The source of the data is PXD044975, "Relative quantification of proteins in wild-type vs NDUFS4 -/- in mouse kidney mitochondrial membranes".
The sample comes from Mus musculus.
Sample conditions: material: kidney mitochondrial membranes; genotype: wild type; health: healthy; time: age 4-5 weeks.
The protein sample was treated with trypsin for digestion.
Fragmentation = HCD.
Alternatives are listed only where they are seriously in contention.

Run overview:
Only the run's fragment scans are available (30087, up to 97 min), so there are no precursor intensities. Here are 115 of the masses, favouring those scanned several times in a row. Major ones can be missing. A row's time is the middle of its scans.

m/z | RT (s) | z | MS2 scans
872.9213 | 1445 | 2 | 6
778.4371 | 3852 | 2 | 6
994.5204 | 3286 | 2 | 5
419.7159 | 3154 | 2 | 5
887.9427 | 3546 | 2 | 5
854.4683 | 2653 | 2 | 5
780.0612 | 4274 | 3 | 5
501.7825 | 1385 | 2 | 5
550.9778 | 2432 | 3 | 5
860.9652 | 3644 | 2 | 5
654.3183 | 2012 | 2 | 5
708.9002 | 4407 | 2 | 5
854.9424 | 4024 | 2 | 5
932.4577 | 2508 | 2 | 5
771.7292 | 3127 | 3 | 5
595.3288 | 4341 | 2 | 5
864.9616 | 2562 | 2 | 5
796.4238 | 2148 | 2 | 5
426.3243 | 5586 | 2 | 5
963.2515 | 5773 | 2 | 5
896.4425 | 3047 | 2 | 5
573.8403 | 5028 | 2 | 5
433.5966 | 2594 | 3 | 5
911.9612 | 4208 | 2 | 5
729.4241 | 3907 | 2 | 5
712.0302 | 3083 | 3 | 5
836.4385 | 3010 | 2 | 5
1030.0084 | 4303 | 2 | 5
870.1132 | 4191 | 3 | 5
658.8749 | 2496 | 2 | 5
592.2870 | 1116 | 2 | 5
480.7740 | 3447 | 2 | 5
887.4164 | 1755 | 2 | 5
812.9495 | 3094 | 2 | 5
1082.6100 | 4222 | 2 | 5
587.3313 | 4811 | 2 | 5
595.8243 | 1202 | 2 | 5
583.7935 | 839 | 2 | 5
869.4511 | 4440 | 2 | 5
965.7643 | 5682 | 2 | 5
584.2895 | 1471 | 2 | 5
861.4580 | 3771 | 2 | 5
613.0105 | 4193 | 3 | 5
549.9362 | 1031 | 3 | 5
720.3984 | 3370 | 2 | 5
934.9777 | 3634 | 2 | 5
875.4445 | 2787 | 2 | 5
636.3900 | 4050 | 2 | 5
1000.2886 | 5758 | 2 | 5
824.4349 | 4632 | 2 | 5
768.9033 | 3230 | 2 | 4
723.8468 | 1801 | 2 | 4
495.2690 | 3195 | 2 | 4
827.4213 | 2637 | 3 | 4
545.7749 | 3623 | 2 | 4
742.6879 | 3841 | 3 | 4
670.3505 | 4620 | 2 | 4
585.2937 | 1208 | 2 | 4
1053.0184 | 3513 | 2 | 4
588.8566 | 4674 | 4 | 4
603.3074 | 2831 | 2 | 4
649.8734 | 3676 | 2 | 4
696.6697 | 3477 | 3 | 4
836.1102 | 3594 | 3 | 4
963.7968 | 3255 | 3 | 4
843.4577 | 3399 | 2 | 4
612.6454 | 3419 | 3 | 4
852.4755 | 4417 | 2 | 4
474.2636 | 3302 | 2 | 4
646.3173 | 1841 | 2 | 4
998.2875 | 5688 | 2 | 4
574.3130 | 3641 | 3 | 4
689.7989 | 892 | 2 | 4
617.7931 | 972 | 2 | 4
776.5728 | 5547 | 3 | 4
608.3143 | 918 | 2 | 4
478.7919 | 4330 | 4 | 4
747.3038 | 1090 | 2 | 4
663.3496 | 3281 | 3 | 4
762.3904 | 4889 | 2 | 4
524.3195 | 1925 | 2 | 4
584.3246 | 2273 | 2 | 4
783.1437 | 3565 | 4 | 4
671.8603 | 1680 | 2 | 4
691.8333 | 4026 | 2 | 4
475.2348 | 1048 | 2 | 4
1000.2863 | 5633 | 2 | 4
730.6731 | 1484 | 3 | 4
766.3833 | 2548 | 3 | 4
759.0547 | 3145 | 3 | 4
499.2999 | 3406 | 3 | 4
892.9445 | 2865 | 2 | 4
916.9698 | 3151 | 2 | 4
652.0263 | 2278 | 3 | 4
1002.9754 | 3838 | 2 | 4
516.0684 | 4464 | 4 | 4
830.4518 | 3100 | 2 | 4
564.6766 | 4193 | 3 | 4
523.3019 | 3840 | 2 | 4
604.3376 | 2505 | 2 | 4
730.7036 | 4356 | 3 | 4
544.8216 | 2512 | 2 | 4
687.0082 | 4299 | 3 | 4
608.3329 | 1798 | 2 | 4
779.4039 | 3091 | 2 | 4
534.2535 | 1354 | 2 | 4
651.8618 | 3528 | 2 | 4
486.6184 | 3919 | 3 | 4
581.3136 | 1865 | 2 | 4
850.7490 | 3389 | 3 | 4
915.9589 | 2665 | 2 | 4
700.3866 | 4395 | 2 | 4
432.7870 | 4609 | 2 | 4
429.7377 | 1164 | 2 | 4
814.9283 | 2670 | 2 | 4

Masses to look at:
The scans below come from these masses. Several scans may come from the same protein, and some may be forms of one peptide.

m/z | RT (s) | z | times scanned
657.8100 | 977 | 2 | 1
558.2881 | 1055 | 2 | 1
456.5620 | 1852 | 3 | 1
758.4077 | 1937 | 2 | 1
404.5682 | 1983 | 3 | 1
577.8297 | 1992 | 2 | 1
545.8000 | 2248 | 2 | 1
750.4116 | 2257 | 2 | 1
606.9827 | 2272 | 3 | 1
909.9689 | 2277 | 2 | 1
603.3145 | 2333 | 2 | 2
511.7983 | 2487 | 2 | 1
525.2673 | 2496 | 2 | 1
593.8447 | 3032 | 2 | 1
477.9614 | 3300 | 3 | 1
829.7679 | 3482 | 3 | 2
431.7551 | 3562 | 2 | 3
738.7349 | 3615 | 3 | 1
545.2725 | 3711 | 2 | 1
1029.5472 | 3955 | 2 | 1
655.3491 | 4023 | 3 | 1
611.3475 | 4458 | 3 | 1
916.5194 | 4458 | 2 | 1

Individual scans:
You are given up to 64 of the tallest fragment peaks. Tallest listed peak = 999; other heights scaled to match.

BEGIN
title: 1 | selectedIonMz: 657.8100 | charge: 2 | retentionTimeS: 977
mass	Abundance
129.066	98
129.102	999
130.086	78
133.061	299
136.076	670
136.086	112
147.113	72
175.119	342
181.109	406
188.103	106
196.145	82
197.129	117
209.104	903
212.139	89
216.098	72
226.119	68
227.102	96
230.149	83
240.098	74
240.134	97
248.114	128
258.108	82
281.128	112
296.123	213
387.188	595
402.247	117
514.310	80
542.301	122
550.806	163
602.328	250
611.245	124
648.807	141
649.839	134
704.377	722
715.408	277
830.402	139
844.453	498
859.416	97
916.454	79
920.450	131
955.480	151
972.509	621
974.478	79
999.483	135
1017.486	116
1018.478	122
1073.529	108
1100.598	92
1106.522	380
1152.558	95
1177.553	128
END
Proposed sequence: HAGETDPVTTMR [85%]
Protein: Hydroxyacylglutathione hydrolase, mitochondrial (Hagh, Q99KB8)
Explained peaks: y1 = 175.119; y6 = 704.377; y8 = 920.450; y10 = 1106.522; y11 = 1177.553; b2 = 209.104; b6 = 611.245; b3-H2O = 248.114; a2 = 181.109; parent-H2O^2 = 648.807; internal AGE-H2O = 240.098; internal AGE = 258.108

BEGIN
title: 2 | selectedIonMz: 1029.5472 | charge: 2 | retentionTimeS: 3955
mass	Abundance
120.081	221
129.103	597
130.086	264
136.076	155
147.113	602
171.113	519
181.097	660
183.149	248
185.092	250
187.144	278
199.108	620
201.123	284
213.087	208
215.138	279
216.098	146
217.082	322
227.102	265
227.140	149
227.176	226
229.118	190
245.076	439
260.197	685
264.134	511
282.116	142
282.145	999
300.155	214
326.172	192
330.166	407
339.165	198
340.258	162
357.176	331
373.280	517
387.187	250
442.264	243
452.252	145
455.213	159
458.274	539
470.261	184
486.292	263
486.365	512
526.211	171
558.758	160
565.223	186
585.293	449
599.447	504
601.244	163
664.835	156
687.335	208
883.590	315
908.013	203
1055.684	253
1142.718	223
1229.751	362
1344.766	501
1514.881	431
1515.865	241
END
Proposed sequence: DEPTTGLDSSTANAVLLLLK [99%]
Protein: Broad substrate specificity ATP-binding cassette transporter ABCG2 (Abcg2, Q7TMS5)
Explained peaks: y1 = 147.113; y2 = 260.197; y3 = 373.280; y4 = 486.365; y5 = 599.447; y8 = 883.590; y10 = 1055.684; y11 = 1142.718; y12 = 1229.751; y13 = 1344.766; y15 = 1514.881; b2 = 245.076; b6 = 601.244; y1-H2O = 129.103; y1-NH3 = 130.086; b5-H2O = 526.211; a2 = 217.082; internal PTT-H2O = 282.145; internal PTT = 300.155; internal LLL = 340.258; internal PTTG = 357.176; internal TGLD = 387.187; internal PTTGL = 470.261

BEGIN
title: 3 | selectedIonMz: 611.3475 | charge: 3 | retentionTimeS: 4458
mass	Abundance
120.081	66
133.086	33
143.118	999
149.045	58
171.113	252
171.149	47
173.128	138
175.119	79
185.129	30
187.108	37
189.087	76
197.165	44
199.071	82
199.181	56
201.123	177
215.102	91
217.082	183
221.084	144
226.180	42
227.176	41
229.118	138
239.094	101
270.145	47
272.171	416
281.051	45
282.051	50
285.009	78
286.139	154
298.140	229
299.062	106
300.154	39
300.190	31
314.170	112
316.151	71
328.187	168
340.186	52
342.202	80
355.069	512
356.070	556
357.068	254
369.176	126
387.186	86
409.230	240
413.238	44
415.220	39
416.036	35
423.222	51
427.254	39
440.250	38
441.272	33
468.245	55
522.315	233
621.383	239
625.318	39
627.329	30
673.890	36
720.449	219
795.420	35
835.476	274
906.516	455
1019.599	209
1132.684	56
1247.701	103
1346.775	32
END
Proposed sequence: GLDTVVDLLADVVLHPR [99%]
Protein: Mitochondrial-processing peptidase subunit alpha (Pmpca, Q9DC61)
Explained peaks: y1 = 175.119; y2 = 272.171; y3 = 409.230; y4 = 522.315; y5 = 621.383; y6 = 720.449; y7 = 835.476; y8 = 906.516; y9 = 1019.599; y10 = 1132.684; y11 = 1247.701; y12 = 1346.775; y12^2 = 673.890; b2 = 171.113; b3 = 286.139; b4 = 387.186; b4-H2O = 369.176; b5-H2O = 468.245; b8-H2O = 795.420; a2 = 143.118; internal TV-CO = 173.128; internal LA = 185.129; internal VD-CO = 187.108; internal DT-CO = 189.087; internal DT-H2O = 199.071; internal LL-CO = 199.181; internal TV = 201.123; internal VD = 215.102; internal DT = 217.082; internal LL = 227.176; internal LD = 229.118; internal DTV-H2O = 298.140; internal LAD = 300.154; internal TVV = 300.190; internal VVD = 314.170; internal DTV = 316.151; internal VDL = 328.187; internal DLL = 342.202; internal DLLA = 413.238; internal DTVV = 415.220; internal VVDL = 427.254; internal VDLL = 441.272

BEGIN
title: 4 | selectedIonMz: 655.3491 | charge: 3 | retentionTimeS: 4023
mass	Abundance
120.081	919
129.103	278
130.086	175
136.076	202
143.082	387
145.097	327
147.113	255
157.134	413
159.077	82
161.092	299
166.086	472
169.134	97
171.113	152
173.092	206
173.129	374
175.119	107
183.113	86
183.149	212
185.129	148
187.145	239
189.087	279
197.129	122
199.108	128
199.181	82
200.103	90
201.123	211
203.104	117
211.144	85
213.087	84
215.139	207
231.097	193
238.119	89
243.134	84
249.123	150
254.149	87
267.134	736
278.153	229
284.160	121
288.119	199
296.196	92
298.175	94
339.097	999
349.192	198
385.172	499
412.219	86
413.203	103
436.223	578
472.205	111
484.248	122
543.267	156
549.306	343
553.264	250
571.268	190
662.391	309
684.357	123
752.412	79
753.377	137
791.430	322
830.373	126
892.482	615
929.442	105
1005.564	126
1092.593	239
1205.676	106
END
Proposed sequence: STPTGESVISITELISAMK [99%]
Protein: Mitochondrial proton/calcium exchanger protein (Letm1, Q9Z2I0)
Explained peaks: y1 = 147.113; y2 = 278.153; y3 = 349.192; y4 = 436.223; y5 = 549.306; y6 = 662.391; y7 = 791.430; y8 = 892.482; y9 = 1005.564; y10 = 1092.593; y11 = 1205.676; b2 = 189.087; y1-H2O = 129.103; y1-NH3 = 130.086; a2 = 161.092; internal TGE = 288.119; internal PTGE = 385.172; internal PTGES = 472.205; internal PTGESV = 571.268

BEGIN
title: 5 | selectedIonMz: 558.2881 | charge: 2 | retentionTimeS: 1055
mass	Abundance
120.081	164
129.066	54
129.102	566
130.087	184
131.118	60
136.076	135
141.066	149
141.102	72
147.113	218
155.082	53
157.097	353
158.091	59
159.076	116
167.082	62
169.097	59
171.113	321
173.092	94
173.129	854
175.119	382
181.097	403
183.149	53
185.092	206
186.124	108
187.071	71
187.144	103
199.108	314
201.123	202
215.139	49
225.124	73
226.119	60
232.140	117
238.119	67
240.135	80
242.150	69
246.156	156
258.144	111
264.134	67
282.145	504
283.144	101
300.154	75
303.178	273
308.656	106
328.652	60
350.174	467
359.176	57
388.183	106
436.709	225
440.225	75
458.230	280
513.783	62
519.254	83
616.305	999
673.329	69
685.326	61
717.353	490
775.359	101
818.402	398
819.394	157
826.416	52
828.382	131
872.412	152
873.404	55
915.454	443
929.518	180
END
Proposed sequence: SLPTTPSEQR [99%]
Protein: Syntaxin-7 (Stx7, O70439)
Explained peaks: y1 = 175.119; y2 = 303.178; y4 = 519.254; y5 = 616.305; y5^2 = 308.656; y6 = 717.353; y7 = 818.402; y8 = 915.454; y8^2 = 458.230; b2 = 201.123; y1-NH3 = 158.091; y6-H2O^2 = 350.174; a2 = 173.129; internal PS-CO = 157.097; internal PS-H2O = 167.082; internal PT-CO = 171.113; internal PT-H2O = 181.097; internal PS = 185.092; internal PT = 199.108; internal PTT-H2O = 282.145; internal PTT = 300.154

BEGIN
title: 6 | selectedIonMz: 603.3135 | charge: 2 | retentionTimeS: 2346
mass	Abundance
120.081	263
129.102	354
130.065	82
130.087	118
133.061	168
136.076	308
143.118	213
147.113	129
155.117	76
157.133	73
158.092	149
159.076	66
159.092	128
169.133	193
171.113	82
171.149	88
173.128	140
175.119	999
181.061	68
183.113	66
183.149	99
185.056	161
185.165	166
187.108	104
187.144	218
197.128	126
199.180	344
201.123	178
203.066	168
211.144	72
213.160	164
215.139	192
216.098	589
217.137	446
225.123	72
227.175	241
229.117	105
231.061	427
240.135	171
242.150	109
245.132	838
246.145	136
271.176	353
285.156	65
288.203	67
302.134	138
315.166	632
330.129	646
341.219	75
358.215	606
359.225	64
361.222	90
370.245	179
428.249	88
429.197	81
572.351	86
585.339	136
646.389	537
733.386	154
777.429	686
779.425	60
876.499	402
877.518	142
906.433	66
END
Proposed sequence: DDVVMGTLTVR [99%]
Protein: Broad substrate specificity ATP-binding cassette transporter ABCG2 (Abcg2, Q7TMS5)
Explained peaks: y1 = 175.119; y6 = 646.389; y7 = 777.429; y8 = 876.499; b2 = 231.061; b3 = 330.129; b4 = 429.197; y1-NH3 = 158.092; a2 = 203.066; a3 = 302.134

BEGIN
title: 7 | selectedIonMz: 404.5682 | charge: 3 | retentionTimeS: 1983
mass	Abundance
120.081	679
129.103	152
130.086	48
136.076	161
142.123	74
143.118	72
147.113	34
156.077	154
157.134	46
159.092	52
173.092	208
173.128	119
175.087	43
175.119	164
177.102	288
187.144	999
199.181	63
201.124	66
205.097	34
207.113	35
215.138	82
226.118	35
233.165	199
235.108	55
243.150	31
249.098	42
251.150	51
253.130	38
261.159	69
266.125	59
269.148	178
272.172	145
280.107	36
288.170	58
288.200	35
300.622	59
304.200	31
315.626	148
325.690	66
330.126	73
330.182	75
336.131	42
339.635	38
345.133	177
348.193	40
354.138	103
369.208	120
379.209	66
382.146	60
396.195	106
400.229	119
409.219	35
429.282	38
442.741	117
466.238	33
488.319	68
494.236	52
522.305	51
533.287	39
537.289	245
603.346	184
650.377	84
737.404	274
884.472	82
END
Proposed sequence: TIIFSIHQPR [99%]
Protein: Broad substrate specificity ATP-binding cassette transporter ABCG2 (Abcg2, Q7TMS5)
Explained peaks: y1 = 175.119; y2 = 272.172; y3 = 400.229; y4 = 537.289; y4^2 = 269.148; y5 = 650.377; y5^2 = 325.690; y6 = 737.404; y6^2 = 369.208; y7 = 884.472; y7^2 = 442.741; b2 = 215.138; a2 = 187.144; internal SI-CO = 173.128; internal SI = 201.124; internal FS-CO = 207.113; internal QP = 226.118; internal IF-CO = 233.165; internal FS = 235.108; internal IH = 251.150; internal IF = 261.159; internal HQ = 266.125; internal IFS-H2O = 330.182; internal IFS = 348.193; internal IHQ = 379.209; internal SIHQ = 466.238; Imm-F = 120.081

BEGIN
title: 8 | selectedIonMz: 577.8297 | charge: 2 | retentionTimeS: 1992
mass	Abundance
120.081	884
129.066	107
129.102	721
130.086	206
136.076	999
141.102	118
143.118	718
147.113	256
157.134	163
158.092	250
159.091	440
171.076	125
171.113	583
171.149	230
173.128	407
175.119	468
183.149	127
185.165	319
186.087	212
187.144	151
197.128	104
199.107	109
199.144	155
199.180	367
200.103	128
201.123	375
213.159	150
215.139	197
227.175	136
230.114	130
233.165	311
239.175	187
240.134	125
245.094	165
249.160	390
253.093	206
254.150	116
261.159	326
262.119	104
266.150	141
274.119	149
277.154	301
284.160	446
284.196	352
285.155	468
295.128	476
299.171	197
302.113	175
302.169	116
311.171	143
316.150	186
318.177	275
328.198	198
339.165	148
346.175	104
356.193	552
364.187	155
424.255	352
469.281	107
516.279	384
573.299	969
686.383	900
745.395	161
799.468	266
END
Proposed sequence: GLNAILGPTGGGK [99%]
Protein: Broad substrate specificity ATP-binding cassette transporter ABCG2 (Abcg2, Q7TMS5)
Explained peaks: y1 = 147.113; y3 = 261.159; y4 = 318.177; y6 = 516.279; y7 = 573.299; y8 = 686.383; y9 = 799.468; b2 = 171.113; b3 = 285.155; b4 = 356.193; b5 = 469.281; y1-H2O = 129.102; y1-NH3 = 130.086; b4-NH3 = 339.165; a2 = 143.118; a4 = 328.198; internal ILG = 284.196; internal LNA = 299.171

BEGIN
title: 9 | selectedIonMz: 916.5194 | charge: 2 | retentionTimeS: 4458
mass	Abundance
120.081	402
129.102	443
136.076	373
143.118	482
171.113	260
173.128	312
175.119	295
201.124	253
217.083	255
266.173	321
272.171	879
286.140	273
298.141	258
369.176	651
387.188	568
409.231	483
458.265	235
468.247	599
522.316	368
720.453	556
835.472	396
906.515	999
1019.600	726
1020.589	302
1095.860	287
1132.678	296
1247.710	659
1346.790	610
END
Same neutral mass as scan 3, at another charge and at about the same time. Shared peaks include scan 3's y4, y6, y7, y8, y9, y10, y11 and y12.
Proposed sequence: GLDTVVDLLADVVLHPR [99%]
Protein: Mitochondrial-processing peptidase subunit alpha (Pmpca, Q9DC61)
Explained peaks: y1 = 175.119; y2 = 272.171; y3 = 409.231; y4 = 522.316; y6 = 720.453; y7 = 835.472; y8 = 906.515; y9 = 1019.600; y10 = 1132.678; y11 = 1247.710; y12 = 1346.790; b2 = 171.113; b3 = 286.140; b4 = 387.188; b4-H2O = 369.176; b5-H2O = 468.247; a2 = 143.118; internal TV-CO = 173.128; internal TV = 201.124; internal DT = 217.083

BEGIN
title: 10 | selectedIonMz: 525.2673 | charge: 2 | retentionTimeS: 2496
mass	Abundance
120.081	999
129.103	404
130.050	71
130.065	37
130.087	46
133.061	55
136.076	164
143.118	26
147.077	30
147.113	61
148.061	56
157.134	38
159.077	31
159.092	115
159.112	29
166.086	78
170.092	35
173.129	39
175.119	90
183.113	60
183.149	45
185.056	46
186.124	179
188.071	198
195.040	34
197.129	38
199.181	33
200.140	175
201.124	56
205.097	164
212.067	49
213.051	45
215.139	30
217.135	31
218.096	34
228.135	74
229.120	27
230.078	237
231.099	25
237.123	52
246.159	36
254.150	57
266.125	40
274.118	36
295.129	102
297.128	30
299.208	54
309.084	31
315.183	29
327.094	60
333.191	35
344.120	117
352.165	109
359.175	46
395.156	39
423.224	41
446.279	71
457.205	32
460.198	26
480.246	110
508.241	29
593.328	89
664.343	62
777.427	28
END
Proposed sequence: DNNLLGKFE [99%]
Protein: Heat shock cognate 71 kDa protein (Hspa8, P63017)
Explained peaks: y1 = 148.061; y2 = 295.129; y3 = 423.224; y4 = 480.246; y5 = 593.328; b2 = 230.078; b3 = 344.120; b4 = 457.205; y1-H2O = 130.050; b2-H2O = 212.067; b2-NH3 = 213.051; b3-NH3 = 327.094; internal LGK = 299.208; internal GKF = 333.191; internal LGKF = 446.279; Imm-F = 120.081

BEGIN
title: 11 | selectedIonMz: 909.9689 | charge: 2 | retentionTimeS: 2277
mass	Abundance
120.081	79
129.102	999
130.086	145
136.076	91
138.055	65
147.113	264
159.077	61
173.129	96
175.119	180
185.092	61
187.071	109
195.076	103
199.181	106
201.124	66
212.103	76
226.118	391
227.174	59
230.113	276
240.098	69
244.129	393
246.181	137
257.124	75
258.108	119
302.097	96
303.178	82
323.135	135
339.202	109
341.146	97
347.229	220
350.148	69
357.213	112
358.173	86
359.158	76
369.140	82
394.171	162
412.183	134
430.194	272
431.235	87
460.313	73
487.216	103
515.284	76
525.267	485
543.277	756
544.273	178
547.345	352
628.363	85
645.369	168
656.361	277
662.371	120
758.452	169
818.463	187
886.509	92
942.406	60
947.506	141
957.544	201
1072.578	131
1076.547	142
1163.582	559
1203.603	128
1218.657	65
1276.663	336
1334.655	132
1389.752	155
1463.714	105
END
Proposed sequence: ADDKLISEEGVDSLTVK [99%]
Protein: Mitochondrial proton/calcium exchanger protein (Letm1, Q9Z2I0)
Explained peaks: y1 = 147.113; y2 = 246.181; y3 = 347.229; y4 = 460.313; y5 = 547.345; y6 = 662.371; y8 = 818.463; y9 = 947.506; y10 = 1076.547; y11 = 1163.582; y12 = 1276.663; y13 = 1389.752; b2 = 187.071; b3 = 302.097; b4 = 430.194; b5 = 543.277; b6 = 656.361; y1-H2O = 129.102; y1-NH3 = 130.086; b4-H2O = 412.183; b5-H2O = 525.267; a2 = 159.077; a5 = 515.284; a6 = 628.363; internal IS-CO = 173.129; internal LI-CO = 199.181; internal IS = 201.124; internal LI = 227.174; internal DK = 244.129; internal DKL = 357.213; internal DDK = 359.158

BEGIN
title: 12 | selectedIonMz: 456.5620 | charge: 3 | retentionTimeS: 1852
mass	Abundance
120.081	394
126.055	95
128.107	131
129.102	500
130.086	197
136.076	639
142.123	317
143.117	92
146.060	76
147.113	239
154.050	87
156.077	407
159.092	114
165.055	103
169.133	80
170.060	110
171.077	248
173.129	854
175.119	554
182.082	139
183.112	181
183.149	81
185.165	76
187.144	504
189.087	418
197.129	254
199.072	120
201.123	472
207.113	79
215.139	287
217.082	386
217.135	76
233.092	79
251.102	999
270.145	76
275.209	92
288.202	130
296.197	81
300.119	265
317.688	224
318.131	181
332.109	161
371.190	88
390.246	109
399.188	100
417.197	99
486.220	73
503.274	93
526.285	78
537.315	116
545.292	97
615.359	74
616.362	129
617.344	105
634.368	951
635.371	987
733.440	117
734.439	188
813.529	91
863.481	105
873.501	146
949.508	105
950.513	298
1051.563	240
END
Proposed sequence: DYSEDLQEIKK [70%]
Protein: Mitochondrial proton/calcium exchanger protein (Letm1, Q9Z2I0), if the peptide is right
Explained peaks: y1 = 147.113; y2 = 275.209; y7 = 873.501; y9^2 = 545.292; y1-H2O = 129.102; y1-NH3 = 130.086; a2 = 251.102; Imm-Y = 136.076

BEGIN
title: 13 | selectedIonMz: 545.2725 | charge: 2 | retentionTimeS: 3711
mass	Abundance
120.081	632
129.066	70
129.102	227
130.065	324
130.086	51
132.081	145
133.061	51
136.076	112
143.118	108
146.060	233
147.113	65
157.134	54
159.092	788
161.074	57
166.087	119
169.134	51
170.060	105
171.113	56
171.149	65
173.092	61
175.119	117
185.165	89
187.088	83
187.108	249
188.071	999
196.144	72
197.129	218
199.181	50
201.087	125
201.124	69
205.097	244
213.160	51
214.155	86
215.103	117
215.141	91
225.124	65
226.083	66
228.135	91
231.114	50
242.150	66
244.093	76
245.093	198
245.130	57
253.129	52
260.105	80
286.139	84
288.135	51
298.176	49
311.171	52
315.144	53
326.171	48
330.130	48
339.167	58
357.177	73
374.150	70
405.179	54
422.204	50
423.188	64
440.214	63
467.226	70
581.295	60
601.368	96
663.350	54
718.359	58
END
Proposed sequence: QIENLTWW [30%]
Protein: Sodium/mannose cotransporter SLC5A10 (Slc5a10, Q5SWY8), if the peptide is right
Explained peaks: y1 = 205.097; b2 = 242.150; y1-H2O = 187.088; b2-NH3 = 225.124; b4-H2O = 467.226; b5-NH3 = 581.295; a2 = 214.155; Imm-W = 159.092

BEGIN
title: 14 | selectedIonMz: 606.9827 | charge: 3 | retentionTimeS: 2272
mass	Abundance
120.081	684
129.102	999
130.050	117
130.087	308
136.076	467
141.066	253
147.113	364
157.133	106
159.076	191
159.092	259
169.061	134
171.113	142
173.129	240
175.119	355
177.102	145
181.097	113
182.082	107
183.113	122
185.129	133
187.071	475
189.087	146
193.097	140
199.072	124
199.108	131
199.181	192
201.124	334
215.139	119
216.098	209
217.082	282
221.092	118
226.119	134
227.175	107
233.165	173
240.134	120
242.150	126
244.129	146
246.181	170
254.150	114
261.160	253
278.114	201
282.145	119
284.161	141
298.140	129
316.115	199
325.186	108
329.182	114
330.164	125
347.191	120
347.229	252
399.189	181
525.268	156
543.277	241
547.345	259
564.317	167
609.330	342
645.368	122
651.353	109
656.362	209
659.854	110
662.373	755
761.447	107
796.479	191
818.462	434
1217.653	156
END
The same neutral mass as scan 11, at another charge and at about the same time. Recurring here: that scan's b5, b6, y1, y2, y3, y5, y6 and y8.
Proposed sequence: ADDKLISEEGVDSLTVK [99%]
Protein: Mitochondrial proton/calcium exchanger protein (Letm1, Q9Z2I0)
Explained peaks: y1 = 147.113; y2 = 246.181; y3 = 347.229; y5 = 547.345; y6 = 662.373; y7 = 761.447; y8 = 818.462; b2 = 187.071; b5 = 543.277; b6 = 656.362; y1-H2O = 129.102; y1-NH3 = 130.087; b2-H2O = 169.061; b5-H2O = 525.268; a2 = 159.076; internal EEG = 316.115; internal ISE = 330.164

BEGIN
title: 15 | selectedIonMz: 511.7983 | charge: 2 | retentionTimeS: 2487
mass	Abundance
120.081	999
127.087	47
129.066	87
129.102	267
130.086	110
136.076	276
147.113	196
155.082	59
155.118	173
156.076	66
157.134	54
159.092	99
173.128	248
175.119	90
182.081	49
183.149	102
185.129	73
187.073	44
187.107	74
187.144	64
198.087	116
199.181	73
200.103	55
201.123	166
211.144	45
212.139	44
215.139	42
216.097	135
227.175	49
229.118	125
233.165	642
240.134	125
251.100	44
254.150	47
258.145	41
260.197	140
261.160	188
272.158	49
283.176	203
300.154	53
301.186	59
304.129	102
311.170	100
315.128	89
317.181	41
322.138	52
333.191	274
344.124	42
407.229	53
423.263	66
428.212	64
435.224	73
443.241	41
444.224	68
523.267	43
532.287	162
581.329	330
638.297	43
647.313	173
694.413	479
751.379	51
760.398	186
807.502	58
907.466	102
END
Proposed sequence: AGSILASYLK [99%]
Protein: Sodium/mannose cotransporter SLC5A10 (Slc5a10, Q5SWY8)
Explained peaks: y1 = 147.113; y2 = 260.197; y3 = 423.263; y5 = 581.329; y6 = 694.413; y7 = 807.502; b2 = 129.066; b3 = 216.097; y1-H2O = 129.102; y1-NH3 = 130.086; b3-H2O = 198.087; b4-H2O = 311.170; internal GSI-H2O = 240.134; internal LAS-H2O = 254.150; internal GSI = 258.145; internal LAS = 272.158; internal ASY-H2O = 304.129; internal ASY = 322.138; internal LASY = 435.224; Imm-Y = 136.076

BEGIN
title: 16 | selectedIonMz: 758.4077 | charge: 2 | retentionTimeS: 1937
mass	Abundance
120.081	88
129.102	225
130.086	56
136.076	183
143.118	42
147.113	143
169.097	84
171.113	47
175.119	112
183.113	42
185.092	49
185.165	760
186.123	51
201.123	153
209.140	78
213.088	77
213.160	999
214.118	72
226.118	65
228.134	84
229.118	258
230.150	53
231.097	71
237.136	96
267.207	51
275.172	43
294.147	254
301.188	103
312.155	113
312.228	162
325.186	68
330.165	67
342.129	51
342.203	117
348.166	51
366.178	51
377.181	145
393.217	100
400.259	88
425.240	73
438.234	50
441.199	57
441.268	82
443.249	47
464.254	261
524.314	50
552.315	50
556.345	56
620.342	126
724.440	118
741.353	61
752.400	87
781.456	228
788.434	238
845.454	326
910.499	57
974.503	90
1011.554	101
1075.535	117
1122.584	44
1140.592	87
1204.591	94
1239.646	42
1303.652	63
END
Proposed sequence: VLVETEGPAGVAVM[Oxidation]K [99%]
Protein: Enoyl-CoA delta isomerase 1, mitochondrial (Eci1, P42125)
Explained peaks: y1 = 147.113; y2 = 294.147; y3 = 393.217; y4 = 464.254; y6 = 620.342; y8 = 788.434; y9 = 845.454; y10 = 974.503; y11 = 1075.535; y12 = 1204.591; y13 = 1303.652; b2 = 213.160; b3 = 312.228; b4 = 441.268; y1-H2O = 129.102; y1-NH3 = 130.086; y2-CH4SO = 230.150; y6-CH4SO = 556.345; y9-CH4SO = 781.456; y10-CH4SO = 910.499; y12-CH4SO = 1140.592; a2 = 185.165; internal VA-CO = 143.118; internal PA = 169.097; internal VA = 171.113; internal VE-CO = 201.123; internal ET-H2O = 213.088; internal GPA = 226.118; internal AGV = 228.134; internal VE = 229.118; internal ET = 231.097; internal VET-H2O = 312.155; internal PAGV = 325.186; internal VET = 330.165; internal LVE = 342.203; internal LVET = 443.249

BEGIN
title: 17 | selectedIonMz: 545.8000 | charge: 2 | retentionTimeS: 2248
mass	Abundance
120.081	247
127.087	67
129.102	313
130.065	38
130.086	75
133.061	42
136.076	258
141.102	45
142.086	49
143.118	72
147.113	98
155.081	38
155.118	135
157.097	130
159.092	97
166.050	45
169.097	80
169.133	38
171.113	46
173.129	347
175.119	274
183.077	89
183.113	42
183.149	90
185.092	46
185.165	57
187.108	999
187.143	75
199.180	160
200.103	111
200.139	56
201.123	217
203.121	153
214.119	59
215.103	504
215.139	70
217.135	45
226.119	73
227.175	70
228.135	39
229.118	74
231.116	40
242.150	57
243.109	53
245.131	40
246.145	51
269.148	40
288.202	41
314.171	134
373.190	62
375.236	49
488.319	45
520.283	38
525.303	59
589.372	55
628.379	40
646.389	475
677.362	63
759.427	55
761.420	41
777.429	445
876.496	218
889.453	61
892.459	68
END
Relative to scan 6, this peptide measures about 115.03 Da lighter. Recurring here: that scan's y1, y6, y7 and y8. Moved by the same mass: that scan's b3 to 215.103 (b2 here), b4 to 314.171 (b3 here).
Proposed sequence: DVVMGTLTVR [99%]
Protein: Broad substrate specificity ATP-binding cassette transporter ABCG2 (Abcg2, Q7TMS5)
Explained peaks: y1 = 175.119; y3 = 375.236; y4 = 488.319; y5 = 589.372; y6 = 646.389; y7 = 777.429; y8 = 876.496; b2 = 215.103; b3 = 314.171; y6-H2O = 628.379; a2 = 187.108; internal TV-CO = 173.129; internal TV-H2O = 183.113; internal TL-CO = 187.143; internal TV = 201.123; internal VM-CO = 203.121; internal TL = 215.139; internal VM = 231.116

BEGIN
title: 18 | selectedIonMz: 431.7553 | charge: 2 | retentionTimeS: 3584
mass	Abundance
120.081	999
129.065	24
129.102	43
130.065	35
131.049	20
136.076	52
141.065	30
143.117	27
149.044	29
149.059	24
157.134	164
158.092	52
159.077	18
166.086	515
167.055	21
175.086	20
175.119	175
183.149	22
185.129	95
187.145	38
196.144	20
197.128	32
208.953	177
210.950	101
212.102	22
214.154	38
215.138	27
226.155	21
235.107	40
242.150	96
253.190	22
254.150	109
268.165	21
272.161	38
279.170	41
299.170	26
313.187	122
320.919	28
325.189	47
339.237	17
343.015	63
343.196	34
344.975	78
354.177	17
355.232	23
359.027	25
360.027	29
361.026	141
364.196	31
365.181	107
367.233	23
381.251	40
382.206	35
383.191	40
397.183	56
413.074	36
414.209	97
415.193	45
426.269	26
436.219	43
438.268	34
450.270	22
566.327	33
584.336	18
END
Proposed sequence: ALQLGTLF [95%]
Protein: Enoyl-CoA delta isomerase 1, mitochondrial (Eci1, P42125)
Explained peaks: y1 = 166.086; y2 = 279.170; b2 = 185.129; b3 = 313.187; b4 = 426.269; b6 = 584.336; b6-H2O = 566.327; a2 = 157.134; internal GT-H2O = 141.065; internal GT = 159.077; internal TL-CO = 187.145; internal TL-H2O = 197.128; internal LQ-CO = 214.154; internal TL = 215.138; internal LQ = 242.150; internal LGT-H2O = 254.150; internal LGT = 272.161; internal QLG = 299.170; internal LQL = 355.232; Imm-F = 120.081

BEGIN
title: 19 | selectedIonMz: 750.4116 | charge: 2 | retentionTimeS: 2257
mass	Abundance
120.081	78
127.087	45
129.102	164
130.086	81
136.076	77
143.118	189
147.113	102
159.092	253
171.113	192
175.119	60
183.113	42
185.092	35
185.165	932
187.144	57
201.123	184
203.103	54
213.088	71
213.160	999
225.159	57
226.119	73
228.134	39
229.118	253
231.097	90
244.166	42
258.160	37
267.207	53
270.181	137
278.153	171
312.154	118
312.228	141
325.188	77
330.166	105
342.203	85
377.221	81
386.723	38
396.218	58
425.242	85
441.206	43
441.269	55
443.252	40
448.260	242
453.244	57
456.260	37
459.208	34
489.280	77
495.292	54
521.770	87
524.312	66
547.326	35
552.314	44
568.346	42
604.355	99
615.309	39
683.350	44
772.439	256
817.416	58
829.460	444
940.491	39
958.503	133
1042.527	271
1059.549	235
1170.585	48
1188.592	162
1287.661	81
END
Against scan 16, the neutral mass is about 15.99 Da lighter. Shared peaks include scan 16's b2, b3, b4 and y1. Moved by the same mass: scan 16's y2 to 278.153, y3 to 377.221, y4 to 448.260, y6 to 604.355, y8 to 772.439.
Proposed sequence: VLVETEGPAGVAVMK [99%]
Protein: Enoyl-CoA delta isomerase 1, mitochondrial (Eci1, P42125)
Explained peaks: y1 = 147.113; y2 = 278.153; y3 = 377.221; y4 = 448.260; y5 = 547.326; y6 = 604.355; y8 = 772.439; y8^2 = 386.723; y9 = 829.460; y10 = 958.503; y11 = 1059.549; y12 = 1188.592; y13 = 1287.661; b2 = 213.160; b3 = 312.228; b4 = 441.269; y1-H2O = 129.102; y1-NH3 = 130.086; y10-H2O = 940.491; y11-NH3 = 1042.527; y11-NH3^2 = 521.770; y12-H2O = 1170.585; b5-H2O = 524.312; a2 = 185.165; internal VA-CO = 143.118; internal VA = 171.113; internal VE-CO = 201.123; internal ET-CO = 203.103; internal ET-H2O = 213.088; internal GPA = 226.119; internal AGV = 228.134; internal VE = 229.118; internal ET = 231.097; internal VAV = 270.181; internal VET-H2O = 312.154; internal PAGV = 325.188; internal VET = 330.166; internal LVE = 342.203; internal LVET = 443.252; internal VETE = 459.208; internal PAGVAV = 495.292

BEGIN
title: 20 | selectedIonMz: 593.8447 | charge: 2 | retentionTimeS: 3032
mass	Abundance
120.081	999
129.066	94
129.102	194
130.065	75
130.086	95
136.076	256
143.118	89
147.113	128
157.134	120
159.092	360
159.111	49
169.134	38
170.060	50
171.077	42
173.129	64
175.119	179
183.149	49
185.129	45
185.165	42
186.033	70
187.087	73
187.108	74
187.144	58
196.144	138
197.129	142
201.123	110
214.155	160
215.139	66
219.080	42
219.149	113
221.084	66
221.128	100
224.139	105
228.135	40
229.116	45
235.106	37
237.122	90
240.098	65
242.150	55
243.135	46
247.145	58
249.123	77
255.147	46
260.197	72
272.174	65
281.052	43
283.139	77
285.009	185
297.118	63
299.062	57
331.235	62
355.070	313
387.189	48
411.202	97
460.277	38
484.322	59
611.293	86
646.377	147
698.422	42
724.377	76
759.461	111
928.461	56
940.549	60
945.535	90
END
Proposed sequence: FVIEVDVIPR [99%]
Protein: Sterile alpha motif domain-containing protein 9-like (Samd9l, Q69Z37)
Explained peaks: y1 = 175.119; y2 = 272.174; y4 = 484.322; y6 = 698.422; y8 = 940.549; b2 = 247.145; y2-NH3 = 255.147; a2 = 219.149; Imm-F = 120.081

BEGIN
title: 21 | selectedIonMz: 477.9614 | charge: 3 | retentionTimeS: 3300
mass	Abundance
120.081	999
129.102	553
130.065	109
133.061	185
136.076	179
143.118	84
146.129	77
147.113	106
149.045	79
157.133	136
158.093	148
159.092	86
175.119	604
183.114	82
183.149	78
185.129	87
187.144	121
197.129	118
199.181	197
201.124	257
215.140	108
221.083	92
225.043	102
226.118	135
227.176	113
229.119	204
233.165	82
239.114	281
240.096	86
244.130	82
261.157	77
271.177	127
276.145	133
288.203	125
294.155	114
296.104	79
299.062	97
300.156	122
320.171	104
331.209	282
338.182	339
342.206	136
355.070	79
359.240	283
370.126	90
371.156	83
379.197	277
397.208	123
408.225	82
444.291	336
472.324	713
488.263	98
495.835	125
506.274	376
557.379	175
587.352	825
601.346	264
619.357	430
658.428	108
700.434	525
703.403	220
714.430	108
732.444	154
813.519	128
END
Proposed sequence: HTVPALLLDLALR [99%]
Protein: a variant or close relative of Fatty acyl-CoA reductase 1 (Far1, Q922J9)
Explained peaks: y1 = 175.119; y2 = 288.203; y3 = 359.240; y4 = 472.324; y5 = 587.352; y6 = 700.434; y7 = 813.519; b2 = 239.114; b3 = 338.182; b5 = 506.274; b6 = 619.357; b7 = 732.444; y1-NH3 = 158.093; y2-NH3 = 271.177; y6-NH3^2 = 342.206; b3-H2O = 320.171; b5-H2O = 488.263; b6-H2O = 601.346; b7-H2O = 714.430; internal AL-CO = 157.133; internal TV-H2O = 183.114; internal AL = 185.129; internal VP = 197.129; internal LL-CO = 199.181; internal TV = 201.124; internal LL = 227.176; internal LD = 229.119; internal DLA = 300.156

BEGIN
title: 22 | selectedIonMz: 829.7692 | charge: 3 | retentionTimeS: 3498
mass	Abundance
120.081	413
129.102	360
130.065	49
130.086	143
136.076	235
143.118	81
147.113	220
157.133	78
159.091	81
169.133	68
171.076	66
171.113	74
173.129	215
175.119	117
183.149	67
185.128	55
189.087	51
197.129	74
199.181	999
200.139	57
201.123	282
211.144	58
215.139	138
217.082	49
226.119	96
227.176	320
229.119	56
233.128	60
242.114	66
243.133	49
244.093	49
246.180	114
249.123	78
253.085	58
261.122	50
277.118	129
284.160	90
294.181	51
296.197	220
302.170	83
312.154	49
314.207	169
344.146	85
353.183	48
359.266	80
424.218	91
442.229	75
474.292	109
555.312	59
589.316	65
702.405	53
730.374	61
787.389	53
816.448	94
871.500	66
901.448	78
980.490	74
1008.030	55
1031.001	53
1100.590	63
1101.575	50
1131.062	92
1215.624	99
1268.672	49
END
Proposed sequence: LISLTSALDDN[Deamidated]KDGNINIDDLVK [90%]
Protein: Mitochondrial proton/calcium exchanger protein (Letm1, Q9Z2I0)
Explained peaks: y1 = 147.113; y2 = 246.180; y3 = 359.266; y4 = 474.292; y5 = 589.316; y6 = 702.405; y7 = 816.448; y10 = 1100.590; y11 = 1215.624; y14^2 = 787.389; y16^2 = 901.448; y18^2 = 980.490; y19^2 = 1031.001; y21^2 = 1131.062; b2 = 227.176; b3 = 314.207; y1-H2O = 129.102; y1-NH3 = 130.086; b3-H2O = 296.197; a2 = 199.181; internal AL-CO = 157.133; internal TS-H2O = 171.076; internal IS-CO = 173.129; internal AL = 185.128; internal TS = 189.087; internal LT-H2O = 197.129; internal IS = 201.123; internal LT = 215.139; internal LD = 229.119; internal SLT-H2O = 284.160; internal SLT = 302.170; internal LDD = 344.146

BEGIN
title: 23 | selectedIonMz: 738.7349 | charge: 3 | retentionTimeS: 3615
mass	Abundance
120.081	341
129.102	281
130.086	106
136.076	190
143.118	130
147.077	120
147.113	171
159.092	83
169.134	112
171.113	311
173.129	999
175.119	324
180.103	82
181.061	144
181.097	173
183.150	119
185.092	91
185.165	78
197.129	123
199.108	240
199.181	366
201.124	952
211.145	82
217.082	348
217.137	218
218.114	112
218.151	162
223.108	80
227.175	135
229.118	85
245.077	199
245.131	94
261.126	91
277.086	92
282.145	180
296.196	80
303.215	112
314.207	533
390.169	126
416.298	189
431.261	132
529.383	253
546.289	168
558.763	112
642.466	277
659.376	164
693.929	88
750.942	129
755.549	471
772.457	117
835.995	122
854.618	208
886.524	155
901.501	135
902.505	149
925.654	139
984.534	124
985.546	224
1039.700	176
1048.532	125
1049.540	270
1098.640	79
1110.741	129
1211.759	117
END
Relative to scan 2, this peptide measures about 156.10 Da heavier. The peaks in common include scan 2's b2. Moved by the same mass: that scan's y1 to 303.215 (y2 here), y2 to 416.298 (y3 here), y3 to 529.383 (y4 here), y4 to 642.466 (y5 here), y5 to 755.549 (y6 here).
Proposed sequence: DEPTTGLDSSTANAVLLLLKR [99%]
Protein: Broad substrate specificity ATP-binding cassette transporter ABCG2 (Abcg2, Q7TMS5)
Explained peaks: y1 = 175.119; y2 = 303.215; y3 = 416.298; y4 = 529.383; y5 = 642.466; y6 = 755.549; y7 = 854.618; y8 = 925.654; y9 = 1039.700; y10 = 1110.741; y14^2 = 750.942; y16^2 = 835.995; y17^2 = 886.524; b2 = 245.077; a2 = 217.082

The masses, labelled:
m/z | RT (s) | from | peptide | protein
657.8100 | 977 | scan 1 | HAGETDPVTTMR | Hagh
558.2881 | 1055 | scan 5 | SLPTTPSEQR | Stx7
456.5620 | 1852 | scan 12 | DYSEDLQEIKK (uncertain) | Letm1, if the peptide is right
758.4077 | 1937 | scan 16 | VLVETEGPAGVAVM[Oxidation]K | Eci1
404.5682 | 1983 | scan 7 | TIIFSIHQPR | Abcg2
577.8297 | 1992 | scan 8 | GLNAILGPTGGGK | Abcg2
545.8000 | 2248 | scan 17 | DVVMGTLTVR | Abcg2
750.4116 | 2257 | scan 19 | VLVETEGPAGVAVMK | Eci1
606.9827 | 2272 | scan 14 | ADDKLISEEGVDSLTVK | Letm1
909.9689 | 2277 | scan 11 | ADDKLISEEGVDSLTVK | Letm1
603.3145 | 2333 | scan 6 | DDVVMGTLTVR | Abcg2
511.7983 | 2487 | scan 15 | AGSILASYLK | Slc5a10
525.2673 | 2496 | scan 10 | DNNLLGKFE | Hspa8
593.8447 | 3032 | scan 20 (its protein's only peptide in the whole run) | FVIEVDVIPR | Samd9l (rests on one peptide)
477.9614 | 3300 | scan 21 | HTVPALLLDLALR | a variant or close relative of Far1
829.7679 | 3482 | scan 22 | LISLTSALDDN[Deamidated]KDGNINIDDLVK | Letm1
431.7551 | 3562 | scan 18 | ALQLGTLF | Eci1
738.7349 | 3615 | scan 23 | DEPTTGLDSSTANAVLLLLKR | Abcg2
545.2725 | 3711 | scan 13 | QIENLTWW (only a guess) | Slc5a10, if the peptide is right
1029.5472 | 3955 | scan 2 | DEPTTGLDSSTANAVLLLLK | Abcg2
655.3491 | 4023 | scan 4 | STPTGESVISITELISAMK | Letm1
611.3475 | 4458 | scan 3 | GLDTVVDLLADVVLHPR | Pmpca
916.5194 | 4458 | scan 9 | GLDTVVDLLADVVLHPR | Pmpca

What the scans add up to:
- Scans 2, 6, 7, 8, 17 and 23: 6 peptides of Broad substrate specificity ATP-binding cassette transporter ABCG2 (Abcg2, Q7TMS5). These scans cover residues 73-85, 126-136, 209-229 and 236-245 of its 657 residues.
- Scans 4, 11, 14 and 22: 3 peptides of Mitochondrial proton/calcium exchanger protein (Letm1, Q9Z2I0). These scans cover residues 356-372, 639-657 and 667-689 of its 738 residues. Scan 12 may belong here too.
- Scans 16, 18 and 19: 2 peptides of Enoyl-CoA delta isomerase 1, mitochondrial (Eci1, P42125). These scans cover residues 34-48 and 192-199 of its 289 residues.